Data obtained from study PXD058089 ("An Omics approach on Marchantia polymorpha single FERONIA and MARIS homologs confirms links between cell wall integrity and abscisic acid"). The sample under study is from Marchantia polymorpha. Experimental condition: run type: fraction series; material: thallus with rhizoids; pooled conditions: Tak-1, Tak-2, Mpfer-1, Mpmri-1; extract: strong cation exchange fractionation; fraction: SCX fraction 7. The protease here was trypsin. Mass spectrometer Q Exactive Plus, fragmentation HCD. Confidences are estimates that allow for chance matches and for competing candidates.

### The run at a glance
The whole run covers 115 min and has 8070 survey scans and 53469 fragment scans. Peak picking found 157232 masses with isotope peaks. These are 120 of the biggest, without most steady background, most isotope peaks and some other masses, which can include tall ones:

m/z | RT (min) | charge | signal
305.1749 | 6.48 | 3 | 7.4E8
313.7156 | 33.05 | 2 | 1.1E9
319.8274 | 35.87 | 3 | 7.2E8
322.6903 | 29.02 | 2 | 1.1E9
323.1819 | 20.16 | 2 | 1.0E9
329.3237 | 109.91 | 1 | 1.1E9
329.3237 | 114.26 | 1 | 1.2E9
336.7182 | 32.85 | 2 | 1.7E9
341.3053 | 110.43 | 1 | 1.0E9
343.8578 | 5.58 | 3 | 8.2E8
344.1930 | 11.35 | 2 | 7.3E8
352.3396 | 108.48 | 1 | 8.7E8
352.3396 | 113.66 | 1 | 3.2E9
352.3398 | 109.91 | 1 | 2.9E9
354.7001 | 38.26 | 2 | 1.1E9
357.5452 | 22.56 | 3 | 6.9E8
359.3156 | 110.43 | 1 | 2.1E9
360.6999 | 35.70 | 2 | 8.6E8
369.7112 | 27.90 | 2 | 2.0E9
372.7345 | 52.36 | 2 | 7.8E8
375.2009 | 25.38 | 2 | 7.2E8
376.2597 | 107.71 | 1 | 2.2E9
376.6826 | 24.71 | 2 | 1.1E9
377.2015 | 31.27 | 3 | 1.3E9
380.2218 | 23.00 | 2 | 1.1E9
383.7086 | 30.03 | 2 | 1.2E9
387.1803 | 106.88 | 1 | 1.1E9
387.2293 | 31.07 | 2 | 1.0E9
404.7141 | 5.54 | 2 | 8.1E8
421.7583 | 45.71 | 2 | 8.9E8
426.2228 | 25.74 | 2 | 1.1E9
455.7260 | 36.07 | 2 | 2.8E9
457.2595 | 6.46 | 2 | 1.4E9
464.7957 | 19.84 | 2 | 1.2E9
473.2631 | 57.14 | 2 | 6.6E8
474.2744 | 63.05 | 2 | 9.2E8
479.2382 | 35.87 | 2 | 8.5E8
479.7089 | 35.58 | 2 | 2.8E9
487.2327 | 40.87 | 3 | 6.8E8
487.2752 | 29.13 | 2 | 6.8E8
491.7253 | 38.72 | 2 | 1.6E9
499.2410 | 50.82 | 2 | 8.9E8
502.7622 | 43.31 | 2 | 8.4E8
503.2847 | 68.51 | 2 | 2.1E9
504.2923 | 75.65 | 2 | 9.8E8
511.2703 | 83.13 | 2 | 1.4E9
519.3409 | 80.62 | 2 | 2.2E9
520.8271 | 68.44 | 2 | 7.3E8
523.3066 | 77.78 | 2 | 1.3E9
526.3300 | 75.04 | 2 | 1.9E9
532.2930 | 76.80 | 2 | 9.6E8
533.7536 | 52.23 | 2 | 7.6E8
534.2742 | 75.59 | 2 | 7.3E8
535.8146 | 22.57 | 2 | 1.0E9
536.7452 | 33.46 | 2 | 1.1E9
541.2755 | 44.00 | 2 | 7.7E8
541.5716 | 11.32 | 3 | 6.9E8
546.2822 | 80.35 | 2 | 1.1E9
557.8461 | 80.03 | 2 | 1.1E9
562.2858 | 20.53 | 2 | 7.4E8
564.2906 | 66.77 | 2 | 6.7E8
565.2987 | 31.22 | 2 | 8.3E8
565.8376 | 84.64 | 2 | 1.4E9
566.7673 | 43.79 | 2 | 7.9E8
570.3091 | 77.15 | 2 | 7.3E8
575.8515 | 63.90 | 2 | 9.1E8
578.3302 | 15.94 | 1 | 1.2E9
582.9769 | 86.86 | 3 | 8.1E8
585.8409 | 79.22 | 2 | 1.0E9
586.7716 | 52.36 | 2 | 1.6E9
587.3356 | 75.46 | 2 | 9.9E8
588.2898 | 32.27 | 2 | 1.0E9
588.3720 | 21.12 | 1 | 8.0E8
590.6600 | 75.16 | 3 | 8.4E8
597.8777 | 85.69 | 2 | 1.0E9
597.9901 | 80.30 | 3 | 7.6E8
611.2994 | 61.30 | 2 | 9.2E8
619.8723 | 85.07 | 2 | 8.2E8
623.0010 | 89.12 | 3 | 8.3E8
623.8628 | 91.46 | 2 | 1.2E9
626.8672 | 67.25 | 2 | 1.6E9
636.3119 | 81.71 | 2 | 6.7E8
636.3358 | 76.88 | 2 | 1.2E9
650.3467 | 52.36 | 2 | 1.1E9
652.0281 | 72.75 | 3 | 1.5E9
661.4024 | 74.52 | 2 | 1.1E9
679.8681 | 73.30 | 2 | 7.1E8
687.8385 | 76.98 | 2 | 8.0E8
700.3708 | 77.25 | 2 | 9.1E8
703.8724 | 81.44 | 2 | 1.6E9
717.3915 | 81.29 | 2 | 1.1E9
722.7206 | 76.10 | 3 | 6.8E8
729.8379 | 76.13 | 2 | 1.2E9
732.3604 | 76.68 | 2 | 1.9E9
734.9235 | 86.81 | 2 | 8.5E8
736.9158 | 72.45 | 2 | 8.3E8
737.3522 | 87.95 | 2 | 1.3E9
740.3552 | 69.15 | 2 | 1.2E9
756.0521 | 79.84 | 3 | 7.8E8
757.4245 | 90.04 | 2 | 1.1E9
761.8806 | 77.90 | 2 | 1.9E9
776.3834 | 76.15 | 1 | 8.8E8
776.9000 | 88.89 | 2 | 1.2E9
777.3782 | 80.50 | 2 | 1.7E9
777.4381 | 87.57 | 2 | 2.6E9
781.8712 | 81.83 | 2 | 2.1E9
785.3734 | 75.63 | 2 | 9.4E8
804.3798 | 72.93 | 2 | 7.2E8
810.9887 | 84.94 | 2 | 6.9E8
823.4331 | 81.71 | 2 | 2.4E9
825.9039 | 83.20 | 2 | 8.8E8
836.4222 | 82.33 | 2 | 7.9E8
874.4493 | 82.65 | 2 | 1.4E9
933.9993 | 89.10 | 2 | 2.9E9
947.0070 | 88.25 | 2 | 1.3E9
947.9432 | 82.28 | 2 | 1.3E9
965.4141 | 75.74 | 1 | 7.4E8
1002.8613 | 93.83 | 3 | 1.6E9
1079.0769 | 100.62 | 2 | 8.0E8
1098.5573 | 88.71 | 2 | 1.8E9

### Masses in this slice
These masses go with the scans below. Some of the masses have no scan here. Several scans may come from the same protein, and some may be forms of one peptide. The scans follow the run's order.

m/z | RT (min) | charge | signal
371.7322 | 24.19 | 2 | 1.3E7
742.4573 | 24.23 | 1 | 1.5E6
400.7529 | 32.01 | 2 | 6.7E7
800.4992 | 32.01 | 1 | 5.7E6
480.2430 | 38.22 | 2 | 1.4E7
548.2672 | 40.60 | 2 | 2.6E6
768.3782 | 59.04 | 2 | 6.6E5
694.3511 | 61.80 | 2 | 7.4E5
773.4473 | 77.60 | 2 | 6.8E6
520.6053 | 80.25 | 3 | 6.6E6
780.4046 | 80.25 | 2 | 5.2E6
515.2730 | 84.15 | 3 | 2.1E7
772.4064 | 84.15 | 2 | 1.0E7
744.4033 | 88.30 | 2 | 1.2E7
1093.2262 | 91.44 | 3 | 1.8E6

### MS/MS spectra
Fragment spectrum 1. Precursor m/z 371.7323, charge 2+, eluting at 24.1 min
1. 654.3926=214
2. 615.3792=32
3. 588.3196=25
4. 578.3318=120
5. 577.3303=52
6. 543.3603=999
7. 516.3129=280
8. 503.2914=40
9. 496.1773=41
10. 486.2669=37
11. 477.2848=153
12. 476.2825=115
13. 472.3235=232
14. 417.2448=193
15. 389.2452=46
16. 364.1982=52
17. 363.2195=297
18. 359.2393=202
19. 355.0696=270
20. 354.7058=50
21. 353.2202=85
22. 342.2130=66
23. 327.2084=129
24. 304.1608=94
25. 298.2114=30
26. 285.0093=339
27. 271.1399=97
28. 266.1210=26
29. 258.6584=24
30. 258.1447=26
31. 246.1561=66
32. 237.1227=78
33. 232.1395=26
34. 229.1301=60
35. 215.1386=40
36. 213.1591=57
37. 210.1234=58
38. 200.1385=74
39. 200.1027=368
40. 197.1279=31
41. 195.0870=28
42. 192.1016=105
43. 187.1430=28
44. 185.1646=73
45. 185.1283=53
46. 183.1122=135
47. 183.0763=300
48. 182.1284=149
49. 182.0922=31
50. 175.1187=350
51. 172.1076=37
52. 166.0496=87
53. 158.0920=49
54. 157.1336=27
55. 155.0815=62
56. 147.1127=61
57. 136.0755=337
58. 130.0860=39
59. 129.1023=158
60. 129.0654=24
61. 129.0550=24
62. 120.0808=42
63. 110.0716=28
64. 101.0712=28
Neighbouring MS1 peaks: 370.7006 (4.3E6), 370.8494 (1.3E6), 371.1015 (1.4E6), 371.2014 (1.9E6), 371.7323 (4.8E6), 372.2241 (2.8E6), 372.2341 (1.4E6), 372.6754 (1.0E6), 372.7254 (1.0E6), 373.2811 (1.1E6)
Proposed sequence: AQAILAR (prob. 0.99)
Interpreted peaks: imm. Q at 101.0712, int(AI-CO) at 157.1336, y1-NH3+ at 158.0920, a2+ at 172.1076, y1+ at 175.1187, b2-H2O+ at 182.0922, b2-NH3+ at 183.0763, int(AI) at 185.1283, b2+ at 200.1027, y2-NH3+ at 229.1301, y2+ at 246.1561, b3+ at 271.1399, int(AIL) at 298.2114, y3-NH3+ at 342.2130, y3+ at 359.2393, precursor-NH3++ at 363.2195, y4+ at 472.3235, y5+ at 543.3603, y6-NH3+ at 654.3926

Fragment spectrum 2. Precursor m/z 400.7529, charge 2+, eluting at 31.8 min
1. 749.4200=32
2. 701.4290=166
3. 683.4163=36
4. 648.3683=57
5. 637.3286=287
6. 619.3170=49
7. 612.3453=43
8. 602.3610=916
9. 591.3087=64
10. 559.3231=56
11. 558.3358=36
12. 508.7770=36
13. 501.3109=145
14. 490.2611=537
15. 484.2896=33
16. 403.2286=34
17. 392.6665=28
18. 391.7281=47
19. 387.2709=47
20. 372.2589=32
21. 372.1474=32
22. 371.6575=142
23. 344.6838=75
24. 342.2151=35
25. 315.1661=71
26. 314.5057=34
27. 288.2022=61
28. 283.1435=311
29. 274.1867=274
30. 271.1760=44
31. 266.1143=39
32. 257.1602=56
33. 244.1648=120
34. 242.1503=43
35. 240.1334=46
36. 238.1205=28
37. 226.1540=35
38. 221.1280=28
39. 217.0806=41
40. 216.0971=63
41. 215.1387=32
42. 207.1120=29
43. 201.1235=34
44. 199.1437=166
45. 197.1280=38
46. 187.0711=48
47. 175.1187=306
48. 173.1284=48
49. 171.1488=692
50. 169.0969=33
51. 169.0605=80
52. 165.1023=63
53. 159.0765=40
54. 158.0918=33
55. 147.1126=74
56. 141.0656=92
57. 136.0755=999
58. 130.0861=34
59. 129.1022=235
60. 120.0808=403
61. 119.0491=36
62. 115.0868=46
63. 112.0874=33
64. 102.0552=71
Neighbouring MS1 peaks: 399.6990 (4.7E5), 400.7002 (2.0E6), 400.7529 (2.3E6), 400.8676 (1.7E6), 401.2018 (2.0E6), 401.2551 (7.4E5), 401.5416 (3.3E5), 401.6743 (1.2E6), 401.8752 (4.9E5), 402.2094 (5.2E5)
Proposed sequence: VVTNVIR (prob. 0.99)
Interpreted peaks: imm. R-NH3 at 112.0874, y1-NH3+ at 158.0918, a2+ at 171.1488, y1+ at 175.1187, b2+ at 199.1437, y2-NH3+ at 271.1760, y2+ at 288.2022, int(VTN) at 315.1661, y6-H2O++ at 342.2151, y3+ at 387.2709, y4-NH3+ at 484.2896, y4+ at 501.3109, y5+ at 602.3610, y6-H2O+ at 683.4163, y6+ at 701.4290

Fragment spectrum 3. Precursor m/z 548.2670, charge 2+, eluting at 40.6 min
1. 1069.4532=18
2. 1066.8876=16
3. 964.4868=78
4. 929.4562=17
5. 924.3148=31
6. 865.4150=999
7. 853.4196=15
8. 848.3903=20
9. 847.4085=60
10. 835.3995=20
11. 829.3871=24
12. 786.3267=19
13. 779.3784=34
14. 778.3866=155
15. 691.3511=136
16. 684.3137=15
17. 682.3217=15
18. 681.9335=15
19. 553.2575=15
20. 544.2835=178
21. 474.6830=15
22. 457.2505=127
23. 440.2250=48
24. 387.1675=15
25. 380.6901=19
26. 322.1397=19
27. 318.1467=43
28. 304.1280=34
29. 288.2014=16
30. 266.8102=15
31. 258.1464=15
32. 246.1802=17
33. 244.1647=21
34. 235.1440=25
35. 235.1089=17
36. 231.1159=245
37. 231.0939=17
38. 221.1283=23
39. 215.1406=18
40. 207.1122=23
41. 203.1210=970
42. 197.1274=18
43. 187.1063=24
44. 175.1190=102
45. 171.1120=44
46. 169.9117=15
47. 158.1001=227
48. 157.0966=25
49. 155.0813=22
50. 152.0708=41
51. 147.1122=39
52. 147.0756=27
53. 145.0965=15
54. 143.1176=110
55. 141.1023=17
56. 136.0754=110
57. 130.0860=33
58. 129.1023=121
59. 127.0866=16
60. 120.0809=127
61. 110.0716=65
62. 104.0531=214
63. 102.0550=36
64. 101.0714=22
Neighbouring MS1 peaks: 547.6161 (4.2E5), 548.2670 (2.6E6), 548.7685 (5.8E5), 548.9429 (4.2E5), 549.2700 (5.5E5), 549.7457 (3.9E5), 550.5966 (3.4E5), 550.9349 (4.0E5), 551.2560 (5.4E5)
Proposed sequence: MVSSFSPNAR (prob. 0.99)
Interpreted peaks: imm. M at 104.0531, imm. F at 120.0809, y1+ at 175.1190, int(VS) at 187.1063, a2+ at 203.1210, int(SF-CO) at 207.1122, b2+ at 231.1159, int(SF) at 235.1089, int(SSF-H2O) at 304.1280, b3+ at 318.1467, int(SSF) at 322.1397, y7-H2O++ at 380.6901, b4-H2O+ at 387.1675, y4-NH3+ at 440.2250, y4+ at 457.2505, y5+ at 544.2835, y6+ at 691.3511, y7+ at 778.3866, y8-H2O+ at 847.4085, y8-NH3+ at 848.3903, y8+ at 865.4150, y9+ at 964.4868

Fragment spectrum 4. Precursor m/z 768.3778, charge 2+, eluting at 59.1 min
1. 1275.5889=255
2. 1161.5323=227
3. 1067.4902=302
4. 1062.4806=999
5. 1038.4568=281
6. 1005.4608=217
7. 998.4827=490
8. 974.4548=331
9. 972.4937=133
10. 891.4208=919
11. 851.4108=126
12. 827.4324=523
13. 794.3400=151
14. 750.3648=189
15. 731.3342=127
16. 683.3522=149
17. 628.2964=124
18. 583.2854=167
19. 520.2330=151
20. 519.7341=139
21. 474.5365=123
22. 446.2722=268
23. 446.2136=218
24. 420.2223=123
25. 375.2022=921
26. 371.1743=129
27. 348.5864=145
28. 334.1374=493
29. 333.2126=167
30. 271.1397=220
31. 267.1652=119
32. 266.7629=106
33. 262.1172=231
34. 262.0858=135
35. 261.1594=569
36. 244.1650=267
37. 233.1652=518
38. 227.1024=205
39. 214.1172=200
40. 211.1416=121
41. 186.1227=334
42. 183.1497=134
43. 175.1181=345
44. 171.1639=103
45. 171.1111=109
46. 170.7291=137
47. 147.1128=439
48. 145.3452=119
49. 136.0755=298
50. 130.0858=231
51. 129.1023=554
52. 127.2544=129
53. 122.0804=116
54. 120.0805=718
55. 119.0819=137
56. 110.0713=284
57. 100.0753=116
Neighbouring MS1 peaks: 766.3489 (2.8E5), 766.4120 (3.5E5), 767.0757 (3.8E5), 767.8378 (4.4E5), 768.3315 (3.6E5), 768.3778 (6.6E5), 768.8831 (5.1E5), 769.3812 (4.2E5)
Proposed sequence: IFNVGNPM[Oxidation]NEASVK (prob. 0.90)
Interpreted peaks: imm. F at 120.0805, y1-H2O+ at 129.1023, y1-NH3+ at 130.0858, y1+ at 147.1128, int(NV-CO) at 186.1227, int(NV) at 214.1172, a2+ at 233.1652, b2+ at 261.1594, int(M[Oxidation]N) at 262.0858, int(FN) at 262.1172, int(NVG) at 271.1397, y3+ at 333.2126, b3+ at 375.2022, y8++ at 446.2136, b6-NH3+ at 628.2964, y8+ at 891.4208, y10-CH4SO+ at 998.4827, y9+ at 1005.4608, y10+ at 1062.4806, y12+ at 1275.5889

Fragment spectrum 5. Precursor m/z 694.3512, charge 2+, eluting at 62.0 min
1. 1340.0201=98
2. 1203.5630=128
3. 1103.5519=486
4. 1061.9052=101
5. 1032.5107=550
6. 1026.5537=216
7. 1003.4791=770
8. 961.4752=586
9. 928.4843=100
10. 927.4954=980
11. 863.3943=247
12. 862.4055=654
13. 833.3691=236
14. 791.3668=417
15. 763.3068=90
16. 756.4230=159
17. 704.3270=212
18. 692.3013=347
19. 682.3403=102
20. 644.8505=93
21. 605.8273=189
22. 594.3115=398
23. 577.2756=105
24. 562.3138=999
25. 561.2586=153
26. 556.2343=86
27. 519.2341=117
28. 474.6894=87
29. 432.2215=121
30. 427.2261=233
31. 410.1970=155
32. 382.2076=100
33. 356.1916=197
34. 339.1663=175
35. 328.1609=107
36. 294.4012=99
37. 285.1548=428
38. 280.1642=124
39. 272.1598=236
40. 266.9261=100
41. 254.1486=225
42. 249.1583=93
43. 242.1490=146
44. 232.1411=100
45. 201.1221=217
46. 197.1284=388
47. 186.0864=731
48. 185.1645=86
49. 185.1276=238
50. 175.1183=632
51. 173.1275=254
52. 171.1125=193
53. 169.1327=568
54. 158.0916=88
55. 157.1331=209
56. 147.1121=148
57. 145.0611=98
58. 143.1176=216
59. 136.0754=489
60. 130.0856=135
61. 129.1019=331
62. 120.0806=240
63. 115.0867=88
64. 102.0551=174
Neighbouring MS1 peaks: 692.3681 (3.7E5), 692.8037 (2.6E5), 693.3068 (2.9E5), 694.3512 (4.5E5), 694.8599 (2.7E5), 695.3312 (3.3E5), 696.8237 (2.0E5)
Proposed sequence: ANVAAVAVMEQER (prob. 0.99)
Interpreted peaks: imm. E at 102.0551, a2+ at 158.0916, y1+ at 175.1183, b2+ at 186.0864, int(VAA) at 242.1490, b3+ at 285.1548, b4-NH3+ at 339.1663, b4+ at 356.1916, b5+ at 427.2261, y3+ at 432.2215, y4+ at 561.2586, y5+ at 692.3013, y6+ at 791.3668, y7+ at 862.4055, y8+ at 961.4752, y9+ at 1032.5107, y10+ at 1103.5519

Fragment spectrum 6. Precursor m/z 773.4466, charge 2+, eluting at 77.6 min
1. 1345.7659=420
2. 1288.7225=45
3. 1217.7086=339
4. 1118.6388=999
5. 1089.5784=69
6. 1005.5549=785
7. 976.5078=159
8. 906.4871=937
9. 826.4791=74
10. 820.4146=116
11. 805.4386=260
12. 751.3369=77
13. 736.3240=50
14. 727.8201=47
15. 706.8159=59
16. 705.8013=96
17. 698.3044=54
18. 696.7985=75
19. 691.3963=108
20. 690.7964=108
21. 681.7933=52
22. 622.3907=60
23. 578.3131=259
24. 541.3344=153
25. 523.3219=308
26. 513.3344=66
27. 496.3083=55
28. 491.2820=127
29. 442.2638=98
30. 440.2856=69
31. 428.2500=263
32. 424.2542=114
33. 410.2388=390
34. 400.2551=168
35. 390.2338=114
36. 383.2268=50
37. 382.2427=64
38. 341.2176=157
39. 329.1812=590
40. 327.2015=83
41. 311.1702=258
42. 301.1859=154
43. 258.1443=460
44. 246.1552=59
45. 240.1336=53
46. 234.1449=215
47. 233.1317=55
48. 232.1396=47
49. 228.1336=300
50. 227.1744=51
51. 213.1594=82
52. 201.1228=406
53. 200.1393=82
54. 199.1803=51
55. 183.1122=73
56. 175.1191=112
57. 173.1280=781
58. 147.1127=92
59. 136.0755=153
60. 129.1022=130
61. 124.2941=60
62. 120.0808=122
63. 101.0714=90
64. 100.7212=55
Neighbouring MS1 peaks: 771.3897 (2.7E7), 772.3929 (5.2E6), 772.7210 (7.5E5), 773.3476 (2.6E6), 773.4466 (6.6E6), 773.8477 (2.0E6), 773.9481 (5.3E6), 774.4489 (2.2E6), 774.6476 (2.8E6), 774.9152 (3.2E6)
Proposed sequence: TVGAVLVTNLSTGVSK (prob. 0.99)
Interpreted peaks: y1-H2O+ at 129.1022, y1+ at 147.1127, a2+ at 173.1280, b2-H2O+ at 183.1122, int(NL-CO) at 200.1393, b2+ at 201.1228, int(VL) at 213.1594, int(NL) at 228.1336, y2+ at 234.1449, b3-H2O+ at 240.1336, b3+ at 258.1443, a4+ at 301.1859, b4-H2O+ at 311.1702, int(VGAV) at 327.2015, b4+ at 329.1812, int(GAVL) at 341.2176, y4+ at 390.2338, a5+ at 400.2551, b5-H2O+ at 410.2388, b5+ at 428.2500, y5+ at 491.2820, a6+ at 513.3344, b6-H2O+ at 523.3219, b6+ at 541.3344, y6+ at 578.3131, b7-H2O+ at 622.3907, y7+ at 691.3963, y8+ at 805.4386, y9+ at 906.4871, y10+ at 1005.5549, y11+ at 1118.6388, y12+ at 1217.7086, y14+ at 1345.7659

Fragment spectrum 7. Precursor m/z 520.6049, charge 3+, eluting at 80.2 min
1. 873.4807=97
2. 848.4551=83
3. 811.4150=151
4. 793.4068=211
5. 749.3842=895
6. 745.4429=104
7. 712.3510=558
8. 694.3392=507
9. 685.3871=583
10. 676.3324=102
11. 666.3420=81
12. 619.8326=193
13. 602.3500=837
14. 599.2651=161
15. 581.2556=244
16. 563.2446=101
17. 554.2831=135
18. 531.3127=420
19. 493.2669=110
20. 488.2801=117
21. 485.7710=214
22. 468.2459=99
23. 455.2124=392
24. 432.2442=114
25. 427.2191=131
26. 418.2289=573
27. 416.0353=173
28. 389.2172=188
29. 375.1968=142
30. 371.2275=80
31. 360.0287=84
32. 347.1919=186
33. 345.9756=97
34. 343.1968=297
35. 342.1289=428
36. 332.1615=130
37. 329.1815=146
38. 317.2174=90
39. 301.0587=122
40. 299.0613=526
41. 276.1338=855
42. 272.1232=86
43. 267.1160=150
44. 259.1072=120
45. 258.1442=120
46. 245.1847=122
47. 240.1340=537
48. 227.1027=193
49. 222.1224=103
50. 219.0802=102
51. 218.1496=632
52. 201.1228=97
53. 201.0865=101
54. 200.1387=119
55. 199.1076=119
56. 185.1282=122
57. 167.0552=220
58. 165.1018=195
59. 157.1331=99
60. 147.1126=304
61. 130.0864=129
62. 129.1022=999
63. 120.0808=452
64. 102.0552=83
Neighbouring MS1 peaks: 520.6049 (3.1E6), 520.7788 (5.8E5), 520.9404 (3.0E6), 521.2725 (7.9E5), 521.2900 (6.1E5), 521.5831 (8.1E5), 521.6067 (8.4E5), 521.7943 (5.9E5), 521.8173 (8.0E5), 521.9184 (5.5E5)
Proposed sequence: EKPEDLVM[Oxidation]ALAEAK (prob. 0.99)
Interpreted peaks: a1+ at 102.0552, y1-H2O+ at 129.1022, y1-NH3+ at 130.0864, y1+ at 147.1126, int(AL-CO) at 157.1331, int(AL) at 185.1282, int(PE-CO) at 199.1076, y2-H2O+ at 200.1387, int(AE) at 201.0865, y2-NH3+ at 201.1228, y2+ at 218.1496, int(M[Oxidation]A) at 219.0802, int(PE) at 227.1027, b2-H2O+ at 240.1340, b2+ at 258.1442, int(AEA) at 272.1232, y3-H2O+ at 329.1815, int(M[Oxidation]AL) at 332.1615, int(PED) at 342.1289, y7-CH4SO++ at 343.1968, y3+ at 347.1919, y7++ at 375.1968, y4+ at 418.2289, int(PEDL) at 455.2124, y5+ at 531.3127, int(PEDLV) at 554.2831, b5-H2O+ at 581.2556, b5+ at 599.2651, y6+ at 602.3500, y7-CH4SO+ at 685.3871, b6-H2O+ at 694.3392, b6+ at 712.3510, y7+ at 749.3842, b7-H2O+ at 793.4068, b7+ at 811.4150, y8+ at 848.4551

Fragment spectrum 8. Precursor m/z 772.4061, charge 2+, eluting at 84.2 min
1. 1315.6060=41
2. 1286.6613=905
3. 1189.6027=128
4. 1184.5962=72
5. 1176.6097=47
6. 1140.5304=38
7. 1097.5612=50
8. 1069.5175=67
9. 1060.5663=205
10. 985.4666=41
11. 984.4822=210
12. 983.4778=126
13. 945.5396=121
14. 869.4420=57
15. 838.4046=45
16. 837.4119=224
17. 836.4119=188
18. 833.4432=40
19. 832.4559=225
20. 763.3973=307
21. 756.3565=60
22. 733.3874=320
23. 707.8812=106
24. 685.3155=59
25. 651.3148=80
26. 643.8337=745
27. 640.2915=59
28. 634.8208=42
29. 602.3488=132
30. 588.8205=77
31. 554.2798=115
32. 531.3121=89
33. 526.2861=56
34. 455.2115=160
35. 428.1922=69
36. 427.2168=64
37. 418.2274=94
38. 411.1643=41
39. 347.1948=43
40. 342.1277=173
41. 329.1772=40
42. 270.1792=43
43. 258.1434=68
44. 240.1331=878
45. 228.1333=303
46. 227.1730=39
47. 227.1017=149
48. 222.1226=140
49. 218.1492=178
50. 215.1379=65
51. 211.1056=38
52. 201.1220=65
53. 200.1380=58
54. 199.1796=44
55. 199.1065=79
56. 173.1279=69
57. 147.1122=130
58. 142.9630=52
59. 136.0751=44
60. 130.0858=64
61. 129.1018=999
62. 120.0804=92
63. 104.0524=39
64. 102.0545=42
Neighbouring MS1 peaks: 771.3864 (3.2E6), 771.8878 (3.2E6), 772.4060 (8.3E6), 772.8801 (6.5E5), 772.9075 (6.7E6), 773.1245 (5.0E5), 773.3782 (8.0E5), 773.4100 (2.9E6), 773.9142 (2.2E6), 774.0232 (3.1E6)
Compared with scan 7, the neutral mass is about 16.00 Da lighter. Shared peaks include that scan's b2+, y1+, y2+, y3+, y4+, y5+ and y6+. Moved by the same mass: that scan's y7+ to 733.3874, y8+ to 832.4559.
Proposed sequence: EKPEDLVMALAEAK (prob. 0.99)
Interpreted peaks: a1+ at 102.0545, imm. M at 104.0524, y1-H2O+ at 129.1018, y1-NH3+ at 130.0858, y1+ at 147.1122, int(PE-CO) at 199.1065, y2-H2O+ at 200.1380, y2-NH3+ at 201.1220, y2+ at 218.1492, int(PE) at 227.1017, b2-H2O+ at 240.1331, b2+ at 258.1434, y3-H2O+ at 329.1772, int(PED) at 342.1277, y3+ at 347.1948, y4+ at 418.2274, int(PEDL) at 455.2115, y5+ at 531.3121, int(PEDLV) at 554.2798, y6+ at 602.3488, y12++ at 643.8337, int(PEDLVM) at 685.3155, y13++ at 707.8812, y7+ at 733.3874, precursor-H2O++ at 763.3973, y8+ at 832.4559, y9+ at 945.5396, y10+ at 1060.5663, y11+ at 1189.6027, y12+ at 1286.6613

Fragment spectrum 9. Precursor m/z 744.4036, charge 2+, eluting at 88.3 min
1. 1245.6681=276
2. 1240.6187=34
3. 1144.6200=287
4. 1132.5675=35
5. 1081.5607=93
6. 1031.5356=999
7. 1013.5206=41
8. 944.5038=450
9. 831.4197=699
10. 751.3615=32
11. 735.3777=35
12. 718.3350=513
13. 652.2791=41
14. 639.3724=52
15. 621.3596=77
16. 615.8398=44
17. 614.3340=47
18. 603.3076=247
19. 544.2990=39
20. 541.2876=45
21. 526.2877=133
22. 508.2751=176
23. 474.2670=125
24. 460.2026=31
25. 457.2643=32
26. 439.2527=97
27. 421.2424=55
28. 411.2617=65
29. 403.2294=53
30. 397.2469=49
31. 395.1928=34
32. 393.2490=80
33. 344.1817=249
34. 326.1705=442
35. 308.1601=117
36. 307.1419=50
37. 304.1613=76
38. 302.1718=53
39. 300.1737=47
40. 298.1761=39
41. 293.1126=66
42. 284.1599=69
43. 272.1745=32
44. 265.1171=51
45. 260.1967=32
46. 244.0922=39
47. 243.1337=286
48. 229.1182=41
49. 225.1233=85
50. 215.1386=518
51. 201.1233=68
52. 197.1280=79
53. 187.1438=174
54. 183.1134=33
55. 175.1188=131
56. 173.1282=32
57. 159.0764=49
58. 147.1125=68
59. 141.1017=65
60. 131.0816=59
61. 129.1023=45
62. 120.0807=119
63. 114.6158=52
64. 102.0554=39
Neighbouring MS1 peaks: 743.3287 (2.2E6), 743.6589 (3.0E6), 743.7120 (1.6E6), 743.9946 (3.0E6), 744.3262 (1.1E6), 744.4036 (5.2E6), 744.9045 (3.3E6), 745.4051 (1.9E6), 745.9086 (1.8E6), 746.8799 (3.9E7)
Proposed sequence: ELTLSLIDEAVER (prob. 0.99)
Interpreted peaks: a1+ at 102.0554, int(LS-CO) at 173.1282, y1+ at 175.1188, int(LS-H2O) at 183.1134, int(LS) at 201.1233, a2+ at 215.1386, b2-H2O+ at 225.1233, int(ID) at 229.1182, b2+ at 243.1337, int(TLS-H2O) at 284.1599, int(TLS) at 302.1718, y2+ at 304.1613, b3-H2O+ at 326.1705, b3+ at 344.1817, y3+ at 403.2294, b4-H2O+ at 439.2527, b4+ at 457.2643, y4+ at 474.2670, b5-H2O+ at 526.2877, b5+ at 544.2990, y5+ at 603.3076, y11-H2O++ at 614.3340, b6-H2O+ at 639.3724, y6+ at 718.3350, y7+ at 831.4197, y8+ at 944.5038, y9-H2O+ at 1013.5206, y9+ at 1031.5356, y10+ at 1144.6200, y11+ at 1245.6681

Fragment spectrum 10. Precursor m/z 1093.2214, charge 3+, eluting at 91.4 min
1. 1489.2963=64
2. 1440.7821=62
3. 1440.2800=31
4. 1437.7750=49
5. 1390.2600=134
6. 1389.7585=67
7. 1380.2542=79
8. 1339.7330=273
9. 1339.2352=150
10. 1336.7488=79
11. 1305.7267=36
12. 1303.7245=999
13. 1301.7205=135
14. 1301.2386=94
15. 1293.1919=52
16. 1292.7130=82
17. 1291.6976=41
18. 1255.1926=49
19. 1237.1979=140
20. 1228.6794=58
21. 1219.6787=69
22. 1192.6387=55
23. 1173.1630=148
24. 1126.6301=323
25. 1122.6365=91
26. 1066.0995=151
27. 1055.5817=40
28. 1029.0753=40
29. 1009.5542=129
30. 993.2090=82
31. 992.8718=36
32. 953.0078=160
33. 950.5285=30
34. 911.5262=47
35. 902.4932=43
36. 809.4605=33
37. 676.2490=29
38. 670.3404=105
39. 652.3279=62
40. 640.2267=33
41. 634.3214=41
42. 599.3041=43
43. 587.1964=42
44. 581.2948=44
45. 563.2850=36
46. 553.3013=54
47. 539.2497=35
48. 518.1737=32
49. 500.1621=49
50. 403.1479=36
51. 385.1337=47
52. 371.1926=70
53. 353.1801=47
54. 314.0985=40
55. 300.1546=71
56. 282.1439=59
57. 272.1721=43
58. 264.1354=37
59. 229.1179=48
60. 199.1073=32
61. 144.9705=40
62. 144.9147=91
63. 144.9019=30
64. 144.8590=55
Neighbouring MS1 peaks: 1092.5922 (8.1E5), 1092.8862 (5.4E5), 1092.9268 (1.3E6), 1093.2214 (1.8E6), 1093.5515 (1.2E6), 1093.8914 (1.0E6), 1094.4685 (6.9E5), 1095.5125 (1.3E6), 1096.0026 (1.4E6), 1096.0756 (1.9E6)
Proposed sequence: ESDADSAQQTLLITADQVVVHEGNILEKPR at M+1 (prob. 0.85); or another sequence or form (prob. 0.15)
Interpreted peaks: y2+ at 272.1721, b3-H2O+ at 314.0985, b4-H2O+ at 385.1337, b4+ at 403.1479, b5-H2O+ at 500.1621, b5+ at 518.1737, b6-H2O+ at 587.1964, b7+ at 676.2490, y14++ at 809.4605, y16++ at 902.4932, y17++ at 953.0078, y18++ at 1009.5542, y9+ at 1055.5817, y19++ at 1066.0995, y20++ at 1122.6365, y21++ at 1173.1630, y10+ at 1192.6387, y22-NH3++ at 1228.6794, y22++ at 1237.1979, y11+ at 1291.6976, y23-NH3++ at 1292.7130, y23++ at 1301.2386, y24++ at 1336.7488, y25++ at 1380.2542, y26++ at 1437.7750

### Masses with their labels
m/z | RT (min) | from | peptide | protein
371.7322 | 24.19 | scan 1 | AQAILAR | Maf-like protein (A0AAF6BYP5)
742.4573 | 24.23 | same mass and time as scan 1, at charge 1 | AQAILAR | Maf-like protein (A0AAF6BYP5)
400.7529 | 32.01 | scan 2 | VVTNVIR | Dirigent protein (A0A176VGW5)
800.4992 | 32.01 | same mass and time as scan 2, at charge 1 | VVTNVIR | Dirigent protein (A0A176VGW5)
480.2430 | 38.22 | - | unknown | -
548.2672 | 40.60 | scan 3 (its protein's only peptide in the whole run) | MVSSFSPNAR | ABC transporter domain-containing protein (A0A176VC73) (rests on one peptide)
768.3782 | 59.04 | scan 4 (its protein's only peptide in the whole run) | IFNVGNPM[Oxidation]NEASVK | NAD-dependent epimerase/dehydratase domain-containing protein (A0A176VLA7) (rests on one peptide)
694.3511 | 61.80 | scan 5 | ANVAAVAVMEQER | 5-formyltetrahydrofolate cyclo-ligase (A0A176W8Y1)
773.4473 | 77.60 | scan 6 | TVGAVLVTNLSTGVSK | Maf-like protein (A0AAF6BYP5)
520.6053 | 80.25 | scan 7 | EKPEDLVM[Oxidation]ALAEAK | Maf-like protein (A0AAF6BYP5)
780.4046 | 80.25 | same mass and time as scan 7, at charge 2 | EKPEDLVM[Oxidation]ALAEAK | Maf-like protein (A0AAF6BYP5)
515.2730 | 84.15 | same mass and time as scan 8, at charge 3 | EKPEDLVMALAEAK | Maf-like protein (A0AAF6BYP5)
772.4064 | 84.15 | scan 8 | EKPEDLVMALAEAK | Maf-like protein (A0AAF6BYP5)
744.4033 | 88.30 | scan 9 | ELTLSLIDEAVER | Maf-like protein (A0AAF6BYP5)
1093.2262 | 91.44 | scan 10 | ESDADSAQQTLLITADQVVVHEGNILEKPR at M+1 | Maf-like protein (A0AAF6BYP5)

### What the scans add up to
- Scans 1, 6, 7, 8, 9 and 10: 5 peptides of Maf-like protein (Mp_7g12230, A0AAF6BYP5). These scans cover residues 44-64, 69-98, 117-132 and 193-205 of its 207 residues.